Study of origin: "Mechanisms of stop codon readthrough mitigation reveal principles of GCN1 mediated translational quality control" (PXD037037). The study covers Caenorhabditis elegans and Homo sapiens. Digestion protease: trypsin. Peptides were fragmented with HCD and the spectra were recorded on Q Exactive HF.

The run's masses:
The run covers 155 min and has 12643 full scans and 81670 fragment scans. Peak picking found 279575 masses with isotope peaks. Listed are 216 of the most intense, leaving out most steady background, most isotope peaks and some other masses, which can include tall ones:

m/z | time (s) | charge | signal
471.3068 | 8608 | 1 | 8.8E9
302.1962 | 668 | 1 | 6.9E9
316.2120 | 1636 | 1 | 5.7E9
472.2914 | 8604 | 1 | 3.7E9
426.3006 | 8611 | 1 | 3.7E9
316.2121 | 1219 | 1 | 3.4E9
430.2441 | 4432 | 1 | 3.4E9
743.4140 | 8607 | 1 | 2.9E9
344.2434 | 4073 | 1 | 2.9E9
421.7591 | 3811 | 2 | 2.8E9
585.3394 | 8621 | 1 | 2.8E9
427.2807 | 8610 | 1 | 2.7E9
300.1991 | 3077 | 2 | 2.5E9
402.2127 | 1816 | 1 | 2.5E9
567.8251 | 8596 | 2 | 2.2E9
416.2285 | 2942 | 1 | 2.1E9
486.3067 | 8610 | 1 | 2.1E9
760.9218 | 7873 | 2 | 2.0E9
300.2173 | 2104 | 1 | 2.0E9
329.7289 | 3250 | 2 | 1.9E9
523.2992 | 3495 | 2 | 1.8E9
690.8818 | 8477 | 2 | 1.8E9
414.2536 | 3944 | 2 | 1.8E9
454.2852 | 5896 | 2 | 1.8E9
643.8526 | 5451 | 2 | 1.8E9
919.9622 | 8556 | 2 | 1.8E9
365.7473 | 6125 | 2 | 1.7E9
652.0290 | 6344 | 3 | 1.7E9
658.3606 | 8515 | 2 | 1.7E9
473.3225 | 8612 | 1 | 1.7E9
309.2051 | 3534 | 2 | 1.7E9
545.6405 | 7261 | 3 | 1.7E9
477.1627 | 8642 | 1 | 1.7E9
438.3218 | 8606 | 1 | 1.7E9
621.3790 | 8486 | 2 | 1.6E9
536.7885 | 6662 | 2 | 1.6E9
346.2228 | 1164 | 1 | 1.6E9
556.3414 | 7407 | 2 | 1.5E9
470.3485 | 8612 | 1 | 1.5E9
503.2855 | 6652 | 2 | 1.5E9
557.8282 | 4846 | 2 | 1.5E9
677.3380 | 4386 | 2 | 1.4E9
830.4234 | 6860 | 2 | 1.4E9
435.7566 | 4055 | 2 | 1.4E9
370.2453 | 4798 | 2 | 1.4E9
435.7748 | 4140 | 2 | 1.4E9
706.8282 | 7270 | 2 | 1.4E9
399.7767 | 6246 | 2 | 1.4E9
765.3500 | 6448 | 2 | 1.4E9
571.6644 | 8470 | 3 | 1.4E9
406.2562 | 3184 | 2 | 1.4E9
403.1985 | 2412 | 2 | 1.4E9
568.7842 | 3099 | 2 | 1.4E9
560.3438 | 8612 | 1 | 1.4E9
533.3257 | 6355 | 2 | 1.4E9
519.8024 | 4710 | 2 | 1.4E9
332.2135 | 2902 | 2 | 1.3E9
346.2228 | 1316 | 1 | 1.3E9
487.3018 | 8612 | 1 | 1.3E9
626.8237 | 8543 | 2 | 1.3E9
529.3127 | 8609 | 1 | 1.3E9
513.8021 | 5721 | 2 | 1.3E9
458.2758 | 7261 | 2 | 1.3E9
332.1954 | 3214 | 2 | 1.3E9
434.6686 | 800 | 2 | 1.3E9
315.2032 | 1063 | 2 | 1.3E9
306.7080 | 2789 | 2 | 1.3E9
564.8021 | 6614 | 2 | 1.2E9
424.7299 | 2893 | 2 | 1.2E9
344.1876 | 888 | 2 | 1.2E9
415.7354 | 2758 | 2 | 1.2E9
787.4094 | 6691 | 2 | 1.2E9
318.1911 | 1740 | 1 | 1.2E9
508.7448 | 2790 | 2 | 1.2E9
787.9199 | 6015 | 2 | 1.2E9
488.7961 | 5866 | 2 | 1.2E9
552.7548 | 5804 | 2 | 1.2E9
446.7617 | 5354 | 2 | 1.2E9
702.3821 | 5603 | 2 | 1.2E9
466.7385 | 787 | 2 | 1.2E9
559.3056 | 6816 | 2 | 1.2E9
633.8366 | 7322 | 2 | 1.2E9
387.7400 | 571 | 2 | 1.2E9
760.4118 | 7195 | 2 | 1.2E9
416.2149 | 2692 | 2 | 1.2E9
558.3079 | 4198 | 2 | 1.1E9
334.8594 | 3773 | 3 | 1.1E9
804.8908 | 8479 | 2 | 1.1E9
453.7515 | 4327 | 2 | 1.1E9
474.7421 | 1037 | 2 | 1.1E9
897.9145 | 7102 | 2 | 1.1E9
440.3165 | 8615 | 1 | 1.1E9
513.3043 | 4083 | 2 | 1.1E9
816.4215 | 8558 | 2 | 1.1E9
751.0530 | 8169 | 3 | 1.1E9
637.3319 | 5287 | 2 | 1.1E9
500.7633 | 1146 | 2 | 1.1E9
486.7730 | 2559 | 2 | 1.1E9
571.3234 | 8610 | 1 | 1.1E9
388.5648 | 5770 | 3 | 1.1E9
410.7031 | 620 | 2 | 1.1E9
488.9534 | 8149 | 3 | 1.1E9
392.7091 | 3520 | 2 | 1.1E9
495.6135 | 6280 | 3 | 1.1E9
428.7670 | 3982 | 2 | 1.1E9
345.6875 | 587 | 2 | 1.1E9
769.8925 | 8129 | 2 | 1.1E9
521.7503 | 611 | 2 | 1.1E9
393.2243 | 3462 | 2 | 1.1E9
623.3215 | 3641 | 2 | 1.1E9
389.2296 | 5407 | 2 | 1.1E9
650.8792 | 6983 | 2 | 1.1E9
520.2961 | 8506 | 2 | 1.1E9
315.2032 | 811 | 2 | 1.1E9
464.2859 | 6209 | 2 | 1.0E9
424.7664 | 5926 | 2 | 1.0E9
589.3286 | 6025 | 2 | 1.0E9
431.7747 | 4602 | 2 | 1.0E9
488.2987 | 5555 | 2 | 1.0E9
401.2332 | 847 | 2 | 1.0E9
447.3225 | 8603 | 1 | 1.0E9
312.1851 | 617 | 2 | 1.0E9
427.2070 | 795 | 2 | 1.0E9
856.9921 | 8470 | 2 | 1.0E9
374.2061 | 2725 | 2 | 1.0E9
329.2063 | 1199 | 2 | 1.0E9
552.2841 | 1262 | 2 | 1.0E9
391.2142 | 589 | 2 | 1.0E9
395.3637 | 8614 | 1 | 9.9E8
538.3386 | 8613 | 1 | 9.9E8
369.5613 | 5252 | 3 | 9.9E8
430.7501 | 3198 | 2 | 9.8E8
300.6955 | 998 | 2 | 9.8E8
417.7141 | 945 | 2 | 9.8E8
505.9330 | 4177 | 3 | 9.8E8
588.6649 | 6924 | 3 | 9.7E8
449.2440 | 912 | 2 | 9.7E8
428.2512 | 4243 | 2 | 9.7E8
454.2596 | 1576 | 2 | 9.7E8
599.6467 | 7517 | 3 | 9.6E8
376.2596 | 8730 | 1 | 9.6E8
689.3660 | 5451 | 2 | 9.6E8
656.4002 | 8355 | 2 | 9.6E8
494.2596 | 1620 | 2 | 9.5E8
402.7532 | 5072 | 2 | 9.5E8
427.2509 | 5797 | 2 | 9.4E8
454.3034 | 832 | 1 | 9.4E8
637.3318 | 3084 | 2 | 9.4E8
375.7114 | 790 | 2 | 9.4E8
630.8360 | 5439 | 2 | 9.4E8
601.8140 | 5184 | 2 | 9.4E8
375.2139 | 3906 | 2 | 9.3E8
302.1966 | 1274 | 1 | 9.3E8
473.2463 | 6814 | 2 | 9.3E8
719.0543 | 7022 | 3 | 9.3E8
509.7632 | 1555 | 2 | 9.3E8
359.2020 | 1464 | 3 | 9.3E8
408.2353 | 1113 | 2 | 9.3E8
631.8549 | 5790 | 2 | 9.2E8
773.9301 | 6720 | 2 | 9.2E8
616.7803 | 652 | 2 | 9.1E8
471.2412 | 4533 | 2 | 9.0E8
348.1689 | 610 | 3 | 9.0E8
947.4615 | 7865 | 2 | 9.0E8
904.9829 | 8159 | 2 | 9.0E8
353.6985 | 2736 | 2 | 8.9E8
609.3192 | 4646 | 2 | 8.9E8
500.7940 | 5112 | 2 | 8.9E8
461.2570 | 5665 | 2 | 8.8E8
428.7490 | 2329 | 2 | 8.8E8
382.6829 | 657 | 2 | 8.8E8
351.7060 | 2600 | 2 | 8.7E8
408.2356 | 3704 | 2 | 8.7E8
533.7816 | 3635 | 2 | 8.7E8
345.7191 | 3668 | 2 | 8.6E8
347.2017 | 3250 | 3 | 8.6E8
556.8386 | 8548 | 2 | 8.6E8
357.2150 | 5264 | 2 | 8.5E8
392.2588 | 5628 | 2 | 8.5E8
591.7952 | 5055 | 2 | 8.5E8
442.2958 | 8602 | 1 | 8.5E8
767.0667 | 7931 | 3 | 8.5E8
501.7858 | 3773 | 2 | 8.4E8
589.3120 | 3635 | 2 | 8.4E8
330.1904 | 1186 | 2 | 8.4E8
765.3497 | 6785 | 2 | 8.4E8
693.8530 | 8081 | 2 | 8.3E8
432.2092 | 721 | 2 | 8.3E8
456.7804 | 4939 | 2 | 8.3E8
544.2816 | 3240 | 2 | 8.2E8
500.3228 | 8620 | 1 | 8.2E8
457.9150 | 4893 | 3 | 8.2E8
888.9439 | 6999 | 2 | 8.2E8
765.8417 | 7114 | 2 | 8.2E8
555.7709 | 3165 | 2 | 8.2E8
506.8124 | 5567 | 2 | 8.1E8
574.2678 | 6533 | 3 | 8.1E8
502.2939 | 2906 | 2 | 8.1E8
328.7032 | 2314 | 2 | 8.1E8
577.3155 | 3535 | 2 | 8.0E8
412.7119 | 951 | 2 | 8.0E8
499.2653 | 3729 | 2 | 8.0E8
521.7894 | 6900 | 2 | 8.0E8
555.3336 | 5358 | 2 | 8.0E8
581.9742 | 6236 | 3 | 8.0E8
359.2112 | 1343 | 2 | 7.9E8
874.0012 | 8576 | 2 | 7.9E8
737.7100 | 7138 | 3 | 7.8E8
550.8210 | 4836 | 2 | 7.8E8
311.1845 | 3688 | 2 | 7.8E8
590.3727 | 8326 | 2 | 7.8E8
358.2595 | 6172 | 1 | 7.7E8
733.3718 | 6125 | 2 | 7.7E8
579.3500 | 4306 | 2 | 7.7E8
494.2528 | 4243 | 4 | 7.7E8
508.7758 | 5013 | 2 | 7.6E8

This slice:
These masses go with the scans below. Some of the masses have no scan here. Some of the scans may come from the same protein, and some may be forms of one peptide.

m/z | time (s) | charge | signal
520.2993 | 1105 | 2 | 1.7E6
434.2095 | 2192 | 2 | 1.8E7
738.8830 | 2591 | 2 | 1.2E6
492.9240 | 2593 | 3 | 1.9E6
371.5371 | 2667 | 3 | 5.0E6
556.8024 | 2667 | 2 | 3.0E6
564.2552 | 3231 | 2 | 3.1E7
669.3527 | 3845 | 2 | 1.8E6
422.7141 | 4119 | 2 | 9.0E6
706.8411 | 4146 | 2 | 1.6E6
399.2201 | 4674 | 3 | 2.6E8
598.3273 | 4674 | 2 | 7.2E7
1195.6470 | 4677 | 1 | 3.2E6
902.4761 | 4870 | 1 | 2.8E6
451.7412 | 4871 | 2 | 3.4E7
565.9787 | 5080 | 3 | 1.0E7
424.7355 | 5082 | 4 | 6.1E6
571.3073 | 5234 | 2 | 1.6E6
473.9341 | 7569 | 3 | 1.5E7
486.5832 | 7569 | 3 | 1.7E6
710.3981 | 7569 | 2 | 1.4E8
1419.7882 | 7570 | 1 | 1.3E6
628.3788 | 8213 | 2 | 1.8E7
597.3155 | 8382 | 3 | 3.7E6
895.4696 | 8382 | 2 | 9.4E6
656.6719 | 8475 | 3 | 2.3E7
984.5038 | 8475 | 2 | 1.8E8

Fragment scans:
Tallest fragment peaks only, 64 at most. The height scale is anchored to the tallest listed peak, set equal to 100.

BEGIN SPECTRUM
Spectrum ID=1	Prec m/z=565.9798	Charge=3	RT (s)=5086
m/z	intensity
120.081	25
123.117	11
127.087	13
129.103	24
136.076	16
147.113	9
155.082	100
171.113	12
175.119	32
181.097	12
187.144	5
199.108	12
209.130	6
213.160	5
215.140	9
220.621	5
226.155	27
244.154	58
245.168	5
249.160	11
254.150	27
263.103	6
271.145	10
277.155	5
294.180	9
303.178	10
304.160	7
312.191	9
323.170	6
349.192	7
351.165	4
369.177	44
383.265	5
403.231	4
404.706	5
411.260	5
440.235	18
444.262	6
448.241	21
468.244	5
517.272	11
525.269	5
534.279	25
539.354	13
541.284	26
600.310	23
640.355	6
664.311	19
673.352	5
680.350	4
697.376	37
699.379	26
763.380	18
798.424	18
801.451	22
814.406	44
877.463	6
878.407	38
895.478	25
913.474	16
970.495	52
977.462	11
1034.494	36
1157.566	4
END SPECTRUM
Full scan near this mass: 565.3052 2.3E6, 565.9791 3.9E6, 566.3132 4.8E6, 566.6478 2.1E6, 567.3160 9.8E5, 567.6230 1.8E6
Fragment ions:
y6 697.376
y1 175.119
b2 226.155
y4 541.284
y8 895.478
immonium F 120.081
b7 801.451
y8^2+ 448.241
y7 798.424
y3 440.235
b5 539.354
y4^2+ 271.145
y2 303.178
internal PTL-H2O 294.180
internal PTL 312.191
y6^2+ 349.192
y5 640.355
b2-NH3 209.130
y8-H2O 877.463
internal PTLV 411.260
y3^2+ 220.621
internal PTLVFD 673.352
y10 1157.566
y6-NH3 680.350
First choice: KPTLVFDPTGVTHQR (0.99)
Protein: Cytochrome c oxidase subunit 4 (CELE_F36A2.7, P90860)

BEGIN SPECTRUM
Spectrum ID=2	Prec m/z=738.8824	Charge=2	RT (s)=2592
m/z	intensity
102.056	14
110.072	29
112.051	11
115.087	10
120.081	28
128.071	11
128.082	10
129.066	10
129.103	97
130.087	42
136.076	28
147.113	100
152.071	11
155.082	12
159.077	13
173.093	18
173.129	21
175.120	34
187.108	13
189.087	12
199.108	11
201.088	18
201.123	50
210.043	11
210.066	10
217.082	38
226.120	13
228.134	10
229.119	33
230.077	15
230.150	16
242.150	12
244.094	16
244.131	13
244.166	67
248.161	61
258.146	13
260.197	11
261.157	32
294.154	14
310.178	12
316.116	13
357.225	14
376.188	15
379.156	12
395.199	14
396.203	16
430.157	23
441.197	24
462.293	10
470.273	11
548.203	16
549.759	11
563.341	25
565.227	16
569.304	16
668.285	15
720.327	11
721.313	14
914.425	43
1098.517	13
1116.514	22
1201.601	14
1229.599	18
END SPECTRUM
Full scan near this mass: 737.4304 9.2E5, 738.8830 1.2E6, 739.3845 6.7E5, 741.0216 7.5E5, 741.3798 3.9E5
Fragment ions:
y1 147.113
y1-H2O 129.103
y2 248.161
b2 201.123
b8 914.425
y1-NH3 130.087
y5 563.341
b10 1116.514
a2 173.129
b11 1229.599
y2-H2O 230.150
b5 569.304
b3 357.225
a11 1201.601
immonium E 102.056
y7-H2O^2+ 395.199
b10-H2O 1098.517
b10-H2O^2+ 549.759
y4 462.293
First choice: SLRPDTEN[Deamidated]TTITK (0.99)
Protein: Peptidase M24 domain-containing protein (CELE_W08E12.7, Q9N5B3)

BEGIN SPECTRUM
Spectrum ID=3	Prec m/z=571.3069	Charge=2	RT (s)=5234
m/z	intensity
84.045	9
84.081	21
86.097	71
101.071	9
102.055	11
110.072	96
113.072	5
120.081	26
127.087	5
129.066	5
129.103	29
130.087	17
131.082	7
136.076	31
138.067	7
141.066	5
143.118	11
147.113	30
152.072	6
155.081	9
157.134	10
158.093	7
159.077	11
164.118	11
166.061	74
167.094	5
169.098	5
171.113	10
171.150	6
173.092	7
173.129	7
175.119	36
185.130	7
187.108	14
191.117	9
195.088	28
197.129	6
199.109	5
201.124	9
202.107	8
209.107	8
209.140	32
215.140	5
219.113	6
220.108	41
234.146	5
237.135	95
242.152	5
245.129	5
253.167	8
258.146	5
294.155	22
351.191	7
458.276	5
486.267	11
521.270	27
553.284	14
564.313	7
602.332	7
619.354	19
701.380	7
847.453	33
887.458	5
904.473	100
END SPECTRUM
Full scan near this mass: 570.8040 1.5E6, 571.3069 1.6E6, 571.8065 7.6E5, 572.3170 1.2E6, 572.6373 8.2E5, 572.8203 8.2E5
Fragment ions:
y8 904.473
immonium H 110.072
b2 237.135
immonium L/I 86.097
y1 175.119
y7 847.453
a2 209.140
internal HG 195.088
y9^2+ 521.270
immonium F 120.081
b3 294.155
y5 619.354
internal SL 201.124
internal GP 155.081
y5-NH3 602.332
y1-NH3 158.093
internal SL-CO 173.129
internal HG-CO 167.094
internal GP-CO 127.087
internal PF 245.129
First choice: VHGPMPFSLR isolated at M+1 (0.99)
Protein: Peptidase M24 domain-containing protein (CELE_W08E12.7, Q9N5B3)

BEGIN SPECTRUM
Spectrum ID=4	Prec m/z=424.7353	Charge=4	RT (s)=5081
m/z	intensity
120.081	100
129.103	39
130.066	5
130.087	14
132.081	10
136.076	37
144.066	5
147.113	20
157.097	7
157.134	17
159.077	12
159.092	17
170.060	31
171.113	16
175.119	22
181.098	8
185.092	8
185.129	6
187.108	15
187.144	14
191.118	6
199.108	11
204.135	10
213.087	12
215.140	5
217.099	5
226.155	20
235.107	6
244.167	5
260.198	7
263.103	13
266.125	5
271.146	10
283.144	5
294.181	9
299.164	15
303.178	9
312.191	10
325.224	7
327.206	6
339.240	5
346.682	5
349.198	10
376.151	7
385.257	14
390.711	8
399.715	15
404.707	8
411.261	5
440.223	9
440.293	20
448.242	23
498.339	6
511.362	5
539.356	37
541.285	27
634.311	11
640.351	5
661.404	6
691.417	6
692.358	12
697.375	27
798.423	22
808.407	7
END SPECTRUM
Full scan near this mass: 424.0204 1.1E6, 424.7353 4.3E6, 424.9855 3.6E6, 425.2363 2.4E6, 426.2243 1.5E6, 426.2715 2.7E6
Same neutral mass as scan 1, at another charge and at about the same time. Recurring here: that scan's y1, y2, y4, y4^2+, y5, y6, y7 and y8^2+.
Fragment ions:
immonium F 120.081
internal GV-CO 129.103
b5 539.356
y6 697.375
y4 541.285
y8^2+ 448.242
y1 175.119
y7 798.423
b2 226.155
internal PT-CO 171.113
y7^2+ 399.715
y8^3+ 299.164
internal TL-CO 187.144
internal FD 263.103
internal TG 159.077
internal DP 213.087
internal PT 199.108
internal PTL 312.191
y4^2+ 271.146
internal PTL-H2O 294.181
y2 303.178
internal DP-CO 185.092
y7-H2O^2+ 390.711
y4^3+ 181.098
internal GV 157.097
b3 327.206
internal FD-CO 235.107
internal TL 215.140
y5 640.351
a5 511.362
internal HQ 266.125
internal PTLV 411.261
First choice: KPTLVFDPTGVTHQR (0.99)
Protein: Cytochrome c oxidase subunit 4 (CELE_F36A2.7, P90860)

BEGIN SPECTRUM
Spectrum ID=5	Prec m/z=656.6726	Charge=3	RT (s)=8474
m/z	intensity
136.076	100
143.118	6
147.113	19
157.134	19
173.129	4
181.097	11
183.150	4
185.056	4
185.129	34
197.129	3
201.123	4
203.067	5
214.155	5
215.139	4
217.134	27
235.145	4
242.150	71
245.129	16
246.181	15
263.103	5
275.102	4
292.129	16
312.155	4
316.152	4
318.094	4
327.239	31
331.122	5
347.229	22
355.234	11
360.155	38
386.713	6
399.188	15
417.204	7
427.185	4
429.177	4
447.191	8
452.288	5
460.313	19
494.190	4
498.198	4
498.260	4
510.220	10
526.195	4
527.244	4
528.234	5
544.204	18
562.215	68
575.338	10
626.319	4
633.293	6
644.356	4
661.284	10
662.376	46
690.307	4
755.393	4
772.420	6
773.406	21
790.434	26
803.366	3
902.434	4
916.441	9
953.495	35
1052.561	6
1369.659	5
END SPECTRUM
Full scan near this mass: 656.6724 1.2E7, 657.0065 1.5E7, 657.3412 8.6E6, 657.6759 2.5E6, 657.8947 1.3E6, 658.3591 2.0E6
Fragment ions:
immonium Y 136.076
b3 242.150
internal PFDSD 562.215
y6 662.376
internal PFD 360.155
y8 953.495
b2 185.129
a4 327.239
internal PF-CO 217.134
y7 790.434
y3 347.229
y7-NH3 773.406
a2 157.134
y4 460.313
y1 147.113
internal PF 245.129
internal YQ 292.129
y2 246.181
b4 355.234
y5 575.338
internal PFDSDV 661.284
b9 916.441
internal PFDS 447.191
y7-H2O 772.420
y9 1052.561
y7-H2O^2+ 386.713
y12 1369.659
internal FD 263.103
b5 452.288
internal DS 203.067
internal QSD 331.122
a3 214.155
internal TV 201.123
internal DSD 318.094
internal TV-CO 173.129
y6-H2O 644.356
internal SDL 316.152
internal YQSD 494.190
internal LT 215.139
internal DS-H2O 185.056
internal LT-H2O 197.129
First choice: IAGLPFDSDVYQSDLTVK (0.99)
Protein: Peptidase M24 domain-containing protein (CELE_W08E12.7, Q9N5B3)

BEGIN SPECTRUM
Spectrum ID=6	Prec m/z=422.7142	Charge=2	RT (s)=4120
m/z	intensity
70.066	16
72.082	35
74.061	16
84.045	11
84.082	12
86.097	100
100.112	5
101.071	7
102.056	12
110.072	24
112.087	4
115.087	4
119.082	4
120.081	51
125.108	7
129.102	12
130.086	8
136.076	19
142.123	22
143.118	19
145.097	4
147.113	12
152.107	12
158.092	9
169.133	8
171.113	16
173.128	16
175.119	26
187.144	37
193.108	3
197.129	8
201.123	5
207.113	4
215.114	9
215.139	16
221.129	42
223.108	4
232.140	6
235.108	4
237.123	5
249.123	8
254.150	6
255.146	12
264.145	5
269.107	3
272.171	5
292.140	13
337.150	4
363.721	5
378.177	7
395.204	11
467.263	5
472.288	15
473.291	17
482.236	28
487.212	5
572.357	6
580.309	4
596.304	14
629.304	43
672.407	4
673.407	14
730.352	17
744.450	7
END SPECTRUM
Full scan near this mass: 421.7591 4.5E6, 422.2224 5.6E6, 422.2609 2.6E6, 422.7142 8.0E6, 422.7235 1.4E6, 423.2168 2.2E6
Fragment ions:
immonium F 120.081
a2 221.129
a1 74.061
y5 596.304
immonium K-NH3 84.082
y1 147.113
y1-H2O 129.102
y1-NH3 130.086
b2 249.123
First choice: TFNSTFK (0.60)
Protein: Neuropilin and tolloid-like protein 2 (NETO2, Q8NC67, Homo sapiens), if the peptide is right

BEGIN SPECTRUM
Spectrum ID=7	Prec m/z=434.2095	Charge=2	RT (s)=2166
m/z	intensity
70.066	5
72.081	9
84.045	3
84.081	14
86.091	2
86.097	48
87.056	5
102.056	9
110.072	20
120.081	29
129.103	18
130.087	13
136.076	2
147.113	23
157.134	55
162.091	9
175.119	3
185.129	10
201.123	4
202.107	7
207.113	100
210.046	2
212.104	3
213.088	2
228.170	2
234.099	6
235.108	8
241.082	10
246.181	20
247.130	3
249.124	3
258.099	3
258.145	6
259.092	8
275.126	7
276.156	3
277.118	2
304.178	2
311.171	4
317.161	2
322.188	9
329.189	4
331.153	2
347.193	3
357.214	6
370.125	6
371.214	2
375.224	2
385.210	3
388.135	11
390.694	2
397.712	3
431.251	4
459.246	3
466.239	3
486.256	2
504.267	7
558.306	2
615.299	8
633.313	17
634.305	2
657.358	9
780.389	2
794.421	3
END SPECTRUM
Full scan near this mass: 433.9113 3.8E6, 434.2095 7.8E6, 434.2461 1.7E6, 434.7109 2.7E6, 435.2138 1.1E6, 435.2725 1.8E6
Fragment ions:
a2 207.113
immonium F 120.081
y1 147.113
y2 246.181
y1-H2O 129.103
y5 633.313
immonium K-NH3 84.081
y1-NH3 130.087
internal EEE 388.135
internal EE-H2O 241.082
immonium E 102.056
immonium V 72.081
b2 235.108
internal EE 259.092
y5-H2O 615.299
y4 504.267
internal EEE-H2O 370.125
y3-H2O 357.214
internal FE-CO 249.124
immonium E-H2O 84.045
y4-H2O 486.256
internal FE 277.118
y3 375.224
y5^2+ 317.161
y6 780.389
y6^2+ 390.694
y2-H2O 228.170
First choice: SFEEEVK (0.95)
Protein: Peptidase M24 domain-containing protein (CELE_W08E12.7, Q9N5B3)

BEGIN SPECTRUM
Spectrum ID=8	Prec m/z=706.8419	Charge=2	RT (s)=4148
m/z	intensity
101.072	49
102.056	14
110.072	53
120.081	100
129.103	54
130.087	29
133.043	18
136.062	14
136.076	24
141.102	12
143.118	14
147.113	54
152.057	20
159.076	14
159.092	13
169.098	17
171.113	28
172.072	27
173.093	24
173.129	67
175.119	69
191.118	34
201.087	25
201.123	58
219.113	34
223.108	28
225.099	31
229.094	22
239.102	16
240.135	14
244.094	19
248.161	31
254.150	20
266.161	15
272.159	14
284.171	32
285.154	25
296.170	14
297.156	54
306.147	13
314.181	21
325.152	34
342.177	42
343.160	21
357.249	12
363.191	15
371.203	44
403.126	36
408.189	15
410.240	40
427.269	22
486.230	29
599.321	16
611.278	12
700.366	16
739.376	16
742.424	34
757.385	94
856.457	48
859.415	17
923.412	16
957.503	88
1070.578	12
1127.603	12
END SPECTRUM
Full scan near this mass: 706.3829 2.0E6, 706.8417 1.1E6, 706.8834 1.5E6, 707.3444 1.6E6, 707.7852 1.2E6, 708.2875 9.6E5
Fragment ions:
immonium F 120.081
y1-H2O 129.103
y1 147.113
b2 219.113
a2 191.118
y2 248.161
y1-NH3 130.087
y8-CH4SO 859.415
y8 923.412
y3 363.191
immonium E 102.056
b3 306.147
First choice: FASALNM[Oxidation]EAVDTK (0.99)
Protein: Carboxylesterase type B domain-containing protein (cest-25, Q9BL43)

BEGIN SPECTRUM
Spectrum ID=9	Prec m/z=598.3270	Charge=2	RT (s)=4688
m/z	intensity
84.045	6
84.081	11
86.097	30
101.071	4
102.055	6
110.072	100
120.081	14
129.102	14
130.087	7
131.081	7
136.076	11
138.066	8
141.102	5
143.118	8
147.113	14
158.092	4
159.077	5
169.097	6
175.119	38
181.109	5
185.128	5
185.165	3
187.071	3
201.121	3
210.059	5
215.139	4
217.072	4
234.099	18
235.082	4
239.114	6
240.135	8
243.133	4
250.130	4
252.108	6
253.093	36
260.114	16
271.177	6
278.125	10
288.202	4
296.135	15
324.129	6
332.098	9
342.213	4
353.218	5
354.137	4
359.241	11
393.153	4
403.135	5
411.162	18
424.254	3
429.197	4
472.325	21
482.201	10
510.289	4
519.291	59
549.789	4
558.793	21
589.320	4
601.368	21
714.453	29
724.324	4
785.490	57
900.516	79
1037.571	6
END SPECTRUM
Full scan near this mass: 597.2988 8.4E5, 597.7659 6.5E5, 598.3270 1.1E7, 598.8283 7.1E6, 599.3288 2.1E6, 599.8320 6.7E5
Fragment ions:
immonium H 110.072
y8 900.516
y9^2+ 519.291
y7 785.490
y1 175.119
internal HD 253.093
immonium L/I 86.097
y6 714.453
y5 601.368
y4 472.325
b4 411.162
b3 296.135
y3 359.241
b5 482.201
b3-H2O 278.125
a2 131.081
y2-NH3 271.177
internal HDA 324.129
y9 1037.571
immonium E 102.055
immonium E-H2O 84.045
internal TH 239.114
internal AL 185.128
b2 159.077
b7 724.324
internal LE-CO 215.139
internal DALE 429.197
b4-H2O 393.153
y3-NH3 342.213
y2 288.202
y1-NH3 158.092
y9-H2O^2+ 510.289
parent-H2O^2+ 589.320
internal LE 243.133
internal DA 187.071
First choice: GTHDALEIAIR (0.99)
Protein: Peptidase M24 domain-containing protein (CELE_W08E12.7, Q9N5B3)

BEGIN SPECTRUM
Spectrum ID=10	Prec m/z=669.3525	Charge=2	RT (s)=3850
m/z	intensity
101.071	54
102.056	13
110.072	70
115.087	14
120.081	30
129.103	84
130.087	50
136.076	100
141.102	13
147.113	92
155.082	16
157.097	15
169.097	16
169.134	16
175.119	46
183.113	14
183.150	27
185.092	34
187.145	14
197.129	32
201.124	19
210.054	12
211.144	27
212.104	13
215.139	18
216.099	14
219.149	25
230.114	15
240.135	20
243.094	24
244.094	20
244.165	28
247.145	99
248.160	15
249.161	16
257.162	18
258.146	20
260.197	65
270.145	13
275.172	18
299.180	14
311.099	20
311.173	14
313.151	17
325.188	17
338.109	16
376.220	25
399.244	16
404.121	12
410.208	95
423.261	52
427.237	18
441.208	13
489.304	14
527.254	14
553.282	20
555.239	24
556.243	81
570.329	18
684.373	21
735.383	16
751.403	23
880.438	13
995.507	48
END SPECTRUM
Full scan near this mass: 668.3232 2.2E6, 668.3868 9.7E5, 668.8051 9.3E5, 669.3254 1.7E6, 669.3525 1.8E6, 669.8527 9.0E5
Fragment ions:
immonium Y 136.076
y1 147.113
y1-H2O 129.103
immonium Q 101.071
y1-NH3 130.087
y9 995.507
b2-H2O 197.129
y10-H2O^2+ 553.282
b2 215.139
b3-H2O 325.188
y7 735.383
y2 248.160
a2 187.145
y8-H2O 880.438
immonium E 102.056
First choice: ITQPYSSEALTK (0.90)
Protein: Small ribosomal subunit protein uS14m (mrps-14, P49391)

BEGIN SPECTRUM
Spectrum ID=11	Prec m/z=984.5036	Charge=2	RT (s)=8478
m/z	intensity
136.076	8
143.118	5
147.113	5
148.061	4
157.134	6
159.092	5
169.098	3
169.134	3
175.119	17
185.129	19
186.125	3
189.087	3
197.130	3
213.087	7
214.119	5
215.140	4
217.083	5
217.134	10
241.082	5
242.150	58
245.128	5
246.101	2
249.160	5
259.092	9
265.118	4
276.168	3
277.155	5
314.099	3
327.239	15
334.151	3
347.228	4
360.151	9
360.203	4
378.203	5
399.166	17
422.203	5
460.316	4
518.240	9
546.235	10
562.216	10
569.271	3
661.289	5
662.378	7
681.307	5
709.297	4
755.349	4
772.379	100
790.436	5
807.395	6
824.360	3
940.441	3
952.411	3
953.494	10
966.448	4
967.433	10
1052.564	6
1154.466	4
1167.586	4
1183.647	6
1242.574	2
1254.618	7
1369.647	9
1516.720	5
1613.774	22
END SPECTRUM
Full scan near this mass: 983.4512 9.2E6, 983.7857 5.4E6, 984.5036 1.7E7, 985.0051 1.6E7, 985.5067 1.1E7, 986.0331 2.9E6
The same neutral mass as scan 5, in a different charge state and at about the same time. The peaks in common include scan 5's y1, y3, y4, y6, y7, y8, y9 and y12.
Fragment ions:
b3 242.150
y14 1613.774
b2 185.129
internal PFDSD 562.216
y8 953.494
y12 1369.647
immonium Y 136.076
y6 662.378
y11 1254.618
a2 157.134
y14^2+ 807.395
y9 1052.564
y13 1516.720
y1 147.113
y7 790.436
y10 1167.586
y3 347.228
y4 460.316
First choice: IAGLPFDSDVYQSDLTVK (0.99)
Protein: Peptidase M24 domain-containing protein (CELE_W08E12.7, Q9N5B3)

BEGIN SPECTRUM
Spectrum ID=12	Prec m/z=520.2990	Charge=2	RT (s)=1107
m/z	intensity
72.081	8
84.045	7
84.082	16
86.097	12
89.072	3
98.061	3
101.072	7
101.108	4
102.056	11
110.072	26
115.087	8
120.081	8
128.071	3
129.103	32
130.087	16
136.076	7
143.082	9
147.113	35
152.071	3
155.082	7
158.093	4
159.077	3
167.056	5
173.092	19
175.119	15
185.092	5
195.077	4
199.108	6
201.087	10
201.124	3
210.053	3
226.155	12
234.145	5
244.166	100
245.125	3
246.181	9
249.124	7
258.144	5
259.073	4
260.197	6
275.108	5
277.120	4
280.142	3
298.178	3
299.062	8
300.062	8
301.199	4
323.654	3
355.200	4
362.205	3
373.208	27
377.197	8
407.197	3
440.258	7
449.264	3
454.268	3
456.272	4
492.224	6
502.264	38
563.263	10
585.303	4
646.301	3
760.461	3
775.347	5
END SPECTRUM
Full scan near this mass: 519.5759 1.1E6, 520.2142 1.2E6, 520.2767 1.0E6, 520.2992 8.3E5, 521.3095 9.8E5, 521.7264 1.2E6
Fragment ions:
y1 147.113
y1-H2O 129.103
immonium H 110.072
immonium K-NH3 84.082
y1-NH3 130.087
b2 143.082
immonium V 72.081
a2 115.087
y9-H2O^2+ 440.258
y2 234.145
immonium K 101.108
b3 280.142
y4 362.205
y8 760.461
y9^2+ 449.264
First choice: AAHTVVVGASK (0.98)
Protein: Peptidase M24 domain-containing protein (CELE_W08E12.7, Q9N5B3)

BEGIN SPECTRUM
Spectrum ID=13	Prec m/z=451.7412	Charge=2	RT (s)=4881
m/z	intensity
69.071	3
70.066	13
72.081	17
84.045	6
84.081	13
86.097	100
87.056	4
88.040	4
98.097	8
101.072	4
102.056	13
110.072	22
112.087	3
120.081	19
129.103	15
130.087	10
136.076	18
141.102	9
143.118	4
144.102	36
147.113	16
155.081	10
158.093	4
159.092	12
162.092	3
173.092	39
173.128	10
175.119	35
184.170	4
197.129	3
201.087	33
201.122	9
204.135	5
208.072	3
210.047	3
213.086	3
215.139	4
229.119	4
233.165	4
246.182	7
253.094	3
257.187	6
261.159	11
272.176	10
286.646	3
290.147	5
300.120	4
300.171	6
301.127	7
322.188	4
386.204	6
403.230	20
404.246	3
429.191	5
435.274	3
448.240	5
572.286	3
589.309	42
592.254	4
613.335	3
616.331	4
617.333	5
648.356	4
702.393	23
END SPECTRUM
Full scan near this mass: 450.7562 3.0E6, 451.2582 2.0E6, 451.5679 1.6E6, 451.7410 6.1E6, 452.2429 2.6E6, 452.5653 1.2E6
Fragment ions:
immonium L/I 86.097
y4 589.309
a2 173.092
y1 175.119
b2 201.087
y5 702.393
y3 403.230
immonium E 102.056
immonium W 159.092
internal IW-CO 272.176
internal LD-CO 201.122
y3-NH3 386.204
immonium E-H2O 84.045
internal IW 300.171
y2 290.147
immonium D 88.040
y1-NH3 158.093
internal LD 229.119
immonium R-NH3 112.087
y4-NH3^2+ 286.646
b5 613.335
y4-NH3 572.286
First choice: AEIWLDR (0.99)
Protein: Cytochrome c oxidase subunit 4 (CELE_F36A2.7, P90860)

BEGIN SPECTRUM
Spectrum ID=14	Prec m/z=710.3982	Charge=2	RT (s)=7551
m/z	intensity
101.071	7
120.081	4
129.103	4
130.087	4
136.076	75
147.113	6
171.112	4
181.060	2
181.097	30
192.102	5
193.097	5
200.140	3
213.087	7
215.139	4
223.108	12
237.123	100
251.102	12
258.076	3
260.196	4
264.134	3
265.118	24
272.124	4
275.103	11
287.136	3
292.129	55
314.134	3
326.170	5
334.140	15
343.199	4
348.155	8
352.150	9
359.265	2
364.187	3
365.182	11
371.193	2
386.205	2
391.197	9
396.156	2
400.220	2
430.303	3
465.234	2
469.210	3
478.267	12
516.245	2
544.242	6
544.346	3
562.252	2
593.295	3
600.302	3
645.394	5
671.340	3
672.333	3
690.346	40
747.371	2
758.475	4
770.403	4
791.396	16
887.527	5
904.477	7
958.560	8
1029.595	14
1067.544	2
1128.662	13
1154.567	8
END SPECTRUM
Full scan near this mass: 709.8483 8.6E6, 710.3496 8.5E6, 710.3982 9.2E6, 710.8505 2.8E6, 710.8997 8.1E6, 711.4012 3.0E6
Fragment ions:
immonium Y 136.076
b2 292.129
y10 1029.595
y11 1128.662
b2-NH3 275.103
b3 391.197
y9 958.560
immonium Q 101.071
y1 147.113
y6 645.394
y8 887.527
y7 758.475
y1-H2O 129.103
internal AAE 272.124
y2 260.196
y1-NH3 130.087
y4 430.303
y5 544.346
a2 264.134
internal TNA 287.136
b5-NH3 516.245
internal VAAE 371.193
y3 359.265
internal TNAV 386.205
internal ITNA 400.220
First choice: YQVAAEITNAVLK (0.99)
Protein: Peptidase M24 domain-containing protein (CELE_W08E12.7, Q9N5B3)

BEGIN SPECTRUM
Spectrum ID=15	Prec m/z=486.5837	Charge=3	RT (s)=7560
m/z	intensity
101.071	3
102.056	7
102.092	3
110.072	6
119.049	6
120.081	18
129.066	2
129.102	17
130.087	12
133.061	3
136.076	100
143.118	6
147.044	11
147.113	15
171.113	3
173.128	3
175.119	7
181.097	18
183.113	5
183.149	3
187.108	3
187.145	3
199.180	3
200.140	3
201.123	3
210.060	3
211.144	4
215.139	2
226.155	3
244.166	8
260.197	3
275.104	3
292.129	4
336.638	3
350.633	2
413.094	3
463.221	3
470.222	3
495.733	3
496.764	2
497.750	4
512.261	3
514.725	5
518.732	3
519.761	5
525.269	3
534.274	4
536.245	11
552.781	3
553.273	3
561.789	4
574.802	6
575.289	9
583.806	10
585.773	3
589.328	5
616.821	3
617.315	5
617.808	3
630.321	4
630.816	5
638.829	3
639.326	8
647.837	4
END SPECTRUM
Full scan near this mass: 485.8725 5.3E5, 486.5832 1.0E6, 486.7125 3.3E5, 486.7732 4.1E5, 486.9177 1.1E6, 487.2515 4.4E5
Fragment ions:
immonium Y 136.076
y1-H2O 129.102
y1 147.113
y1-NH3 130.087
y11^2+ 583.806
y11-NH3^2+ 575.289
y12-NH3^2+ 639.326
internal VA-CO 143.118
y11-H2O^2+ 574.802
b2 292.129
y10^2+ 534.274
y12^2+ 647.837
internal VA 171.113
y2 260.197
y12-H2O^2+ 638.829
immonium Q 101.071
y10-H2O^2+ 525.269
b2-NH3 275.104
internal IT-CO 187.145
internal IT 215.139
First choice: YQVAAEITNAVLK, carrying a calcium ion in place of two protons (+37.947 Da) at an undetermined site (0.40)
Protein: Peptidase M24 domain-containing protein (CELE_W08E12.7, Q9N5B3), if the peptide is right

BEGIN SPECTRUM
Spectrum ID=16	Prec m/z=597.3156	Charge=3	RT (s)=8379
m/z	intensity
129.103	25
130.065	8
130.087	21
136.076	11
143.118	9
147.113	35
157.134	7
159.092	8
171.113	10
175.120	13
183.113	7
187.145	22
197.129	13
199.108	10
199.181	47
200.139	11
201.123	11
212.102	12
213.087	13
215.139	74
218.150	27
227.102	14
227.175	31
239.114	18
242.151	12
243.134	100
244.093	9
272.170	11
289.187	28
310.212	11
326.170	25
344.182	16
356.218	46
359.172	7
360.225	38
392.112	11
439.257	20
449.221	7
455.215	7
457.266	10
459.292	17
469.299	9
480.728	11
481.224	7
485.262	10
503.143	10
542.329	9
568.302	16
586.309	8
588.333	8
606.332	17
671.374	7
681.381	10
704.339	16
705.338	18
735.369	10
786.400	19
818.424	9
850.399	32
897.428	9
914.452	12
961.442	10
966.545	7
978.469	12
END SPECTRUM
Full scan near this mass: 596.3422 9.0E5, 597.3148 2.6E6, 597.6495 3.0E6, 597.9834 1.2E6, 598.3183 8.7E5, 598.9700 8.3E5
Fragment ions:
b2 243.134
a2 215.139
internal IL-CO 199.181
b3 356.218
y4 360.225
y1 147.113
y8 850.399
internal IL 227.175
y3 289.187
y2 218.150
internal LET-H2O 326.170
y1-H2O 129.103
y1-NH3 130.087
y8-CH4SO 786.400
y5 459.292
y6 606.332
internal LET 344.182
internal LQ 242.151
y9-CH4SO 914.452
y2-H2O 200.139
y2-NH3 201.123
internal DEM[Oxidation] 392.112
y9-H2O^2+ 480.728
internal VA 171.113
internal EILE 485.262
internal ILET 457.266
b6-H2O 681.381
y7 735.369
b4 469.299
internal QD 244.093
y6-CH4SO 542.329
internal VA-CO 143.118
y7-CH4SO 671.374
y9-NH3^2+ 481.224
First choice: LEILETLQDEM[Oxidation]VAAAK (0.99)
Protein: Cytochrome c oxidase subunit 4 (CELE_F36A2.7, P90860)

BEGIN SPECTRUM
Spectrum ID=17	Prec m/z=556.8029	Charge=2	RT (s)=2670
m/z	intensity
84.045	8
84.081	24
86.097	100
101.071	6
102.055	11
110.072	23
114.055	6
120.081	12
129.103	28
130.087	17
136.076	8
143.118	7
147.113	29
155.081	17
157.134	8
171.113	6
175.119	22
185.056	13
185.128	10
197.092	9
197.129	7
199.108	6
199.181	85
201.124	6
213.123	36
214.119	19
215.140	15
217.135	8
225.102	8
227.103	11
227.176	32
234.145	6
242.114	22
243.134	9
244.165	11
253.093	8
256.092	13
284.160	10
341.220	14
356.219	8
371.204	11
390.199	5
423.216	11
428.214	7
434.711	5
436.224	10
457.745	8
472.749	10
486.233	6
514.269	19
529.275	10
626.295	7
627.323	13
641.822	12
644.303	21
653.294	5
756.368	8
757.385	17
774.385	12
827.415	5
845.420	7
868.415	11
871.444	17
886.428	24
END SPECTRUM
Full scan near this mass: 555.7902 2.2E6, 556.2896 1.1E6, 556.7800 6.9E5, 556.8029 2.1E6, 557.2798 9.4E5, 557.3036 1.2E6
Fragment ions:
immonium L/I 86.097
a2 199.181
b2 227.176
y1 147.113
y1-H2O 129.103
immonium K-NH3 84.081
y8 886.428
immonium H 110.072
y6 644.303
y7 757.385
y1-NH3 130.087
internal IE-CO 215.140
y3 371.204
y8-H2O 868.415
immonium E 102.055
internal IE 243.134
b3 356.219
internal DH 253.093
immonium E-H2O 84.045
y6-H2O 626.295
internal IG-CO 143.118
internal IG 171.113
y4 486.233
y2 234.145
y8-H2O^2+ 434.711
First choice: LIEIGTDHSK (0.99)
Protein: Carboxylesterase type B domain-containing protein (cest-25, Q9BL43)

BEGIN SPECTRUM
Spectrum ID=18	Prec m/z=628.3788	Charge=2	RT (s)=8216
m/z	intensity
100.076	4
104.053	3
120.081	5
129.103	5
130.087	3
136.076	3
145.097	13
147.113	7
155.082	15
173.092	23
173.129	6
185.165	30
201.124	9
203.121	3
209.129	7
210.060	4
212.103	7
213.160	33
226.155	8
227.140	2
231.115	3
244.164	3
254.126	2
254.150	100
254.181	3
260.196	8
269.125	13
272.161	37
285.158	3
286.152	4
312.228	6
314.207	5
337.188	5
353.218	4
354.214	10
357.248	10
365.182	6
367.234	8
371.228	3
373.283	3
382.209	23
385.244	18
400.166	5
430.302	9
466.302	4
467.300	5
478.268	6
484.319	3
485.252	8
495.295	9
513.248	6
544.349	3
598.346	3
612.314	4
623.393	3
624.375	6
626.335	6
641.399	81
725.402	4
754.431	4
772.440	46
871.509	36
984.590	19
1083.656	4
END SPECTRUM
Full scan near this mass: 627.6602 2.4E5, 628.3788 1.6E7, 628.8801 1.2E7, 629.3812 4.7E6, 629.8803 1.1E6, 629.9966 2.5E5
Fragment ions:
b3-H2O 254.150
y6 641.399
y7 772.440
b3 272.161
y8 871.509
internal VL 213.160
internal VL-CO 185.165
internal PNGL 382.209
b2 173.092
y9 984.590
b4 385.244
b2-H2O 155.082
internal PNG 269.125
a2 145.097
a4 357.248
internal PNGLL 495.295
y4 430.302
internal TV 201.124
b4-H2O 367.234
y2 260.196
internal PN 212.103
y1 147.113
internal TV-CO 173.129
internal VLV 312.228
y6-NH3 624.375
internal TVL 314.207
y1-H2O 129.103
internal MPNG 400.166
b5-H2O 466.302
y10 1083.656
y5 544.349
internal NGL 285.158
y1-NH3 130.087
immonium M 104.053
internal VM-CO 203.121
b5 484.319
internal VM 231.115
y3 373.283
a3 244.164
First choice: ATVLVMPNGLLK (0.99)
Protein: Peptidase M24 domain-containing protein (CELE_W08E12.7, Q9N5B3)

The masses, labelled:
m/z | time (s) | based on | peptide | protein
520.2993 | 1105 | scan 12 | AAHTVVVGASK | Peptidase M24 domain-containing protein (Q9N5B3)
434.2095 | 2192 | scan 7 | SFEEEVK | Peptidase M24 domain-containing protein (Q9N5B3)
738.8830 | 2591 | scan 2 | SLRPDTEN[Deamidated]TTITK | Peptidase M24 domain-containing protein (Q9N5B3)
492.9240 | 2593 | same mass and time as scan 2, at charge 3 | SLRPDTEN[Deamidated]TTITK | Peptidase M24 domain-containing protein (Q9N5B3)
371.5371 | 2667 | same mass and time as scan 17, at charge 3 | LIEIGTDHSK | cest-25
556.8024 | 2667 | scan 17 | LIEIGTDHSK | cest-25
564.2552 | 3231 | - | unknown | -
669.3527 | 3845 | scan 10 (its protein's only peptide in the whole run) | ITQPYSSEALTK | mrps-14 (rests on one peptide)
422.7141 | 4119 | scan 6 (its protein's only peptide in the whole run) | TFNSTFK (uncertain) | NETO2, if the peptide is right (rests on one peptide)
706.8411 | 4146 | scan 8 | FASALNM[Oxidation]EAVDTK | cest-25
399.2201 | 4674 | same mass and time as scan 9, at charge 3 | GTHDALEIAIR | Peptidase M24 domain-containing protein (Q9N5B3)
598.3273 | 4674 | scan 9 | GTHDALEIAIR | Peptidase M24 domain-containing protein (Q9N5B3)
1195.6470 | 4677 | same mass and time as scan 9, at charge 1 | GTHDALEIAIR | Peptidase M24 domain-containing protein (Q9N5B3)
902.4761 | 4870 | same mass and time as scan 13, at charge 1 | AEIWLDR | Cytochrome c oxidase subunit 4 (P90860)
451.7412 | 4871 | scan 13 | AEIWLDR | Cytochrome c oxidase subunit 4 (P90860)
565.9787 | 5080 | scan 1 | KPTLVFDPTGVTHQR | Cytochrome c oxidase subunit 4 (P90860)
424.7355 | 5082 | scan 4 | KPTLVFDPTGVTHQR | Cytochrome c oxidase subunit 4 (P90860)
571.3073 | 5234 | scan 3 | VHGPMPFSLR isolated at M+1 | Peptidase M24 domain-containing protein (Q9N5B3)
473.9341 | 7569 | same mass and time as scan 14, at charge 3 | YQVAAEITNAVLK | Peptidase M24 domain-containing protein (Q9N5B3)
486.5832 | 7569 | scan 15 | YQVAAEITNAVLK and a calcium ion in place of two protons (+37.947 Da), position not fixed by the fragments (only a guess) | Peptidase M24 domain-containing protein (Q9N5B3), if the peptide is right
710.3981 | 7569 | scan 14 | YQVAAEITNAVLK | Peptidase M24 domain-containing protein (Q9N5B3)
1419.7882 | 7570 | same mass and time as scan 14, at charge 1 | YQVAAEITNAVLK | Peptidase M24 domain-containing protein (Q9N5B3)
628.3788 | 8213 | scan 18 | ATVLVMPNGLLK | Peptidase M24 domain-containing protein (Q9N5B3)
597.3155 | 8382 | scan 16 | LEILETLQDEM[Oxidation]VAAAK | Cytochrome c oxidase subunit 4 (P90860)
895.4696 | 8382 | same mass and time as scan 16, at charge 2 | LEILETLQDEM[Oxidation]VAAAK | Cytochrome c oxidase subunit 4 (P90860)
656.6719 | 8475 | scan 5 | IAGLPFDSDVYQSDLTVK | Peptidase M24 domain-containing protein (Q9N5B3)
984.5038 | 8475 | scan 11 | IAGLPFDSDVYQSDLTVK | Peptidase M24 domain-containing protein (Q9N5B3)

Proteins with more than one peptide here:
- Scans 1, 4, 13 and 16: 3 peptides of Cytochrome c oxidase subunit 4 (CELE_F36A2.7, P90860). These scans cover residues 107-113 and 132-162 of its 167 residues.
- Scans 2, 3, 5, 7, 9, 11, 12, 14 and 18: 8 peptides of Peptidase M24 domain-containing protein (CELE_W08E12.7, Q9N5B3). These scans cover residues 32-44, 132-142, 156-179, 283-299 and 332-361 of its 391 residues. Scan 15 may belong here too.
- Scans 8 and 17: 2 peptides of Carboxylesterase type B domain-containing protein (cest-25, Q9BL43). These scans cover residues 279-291 and 377-386 of its 550 residues.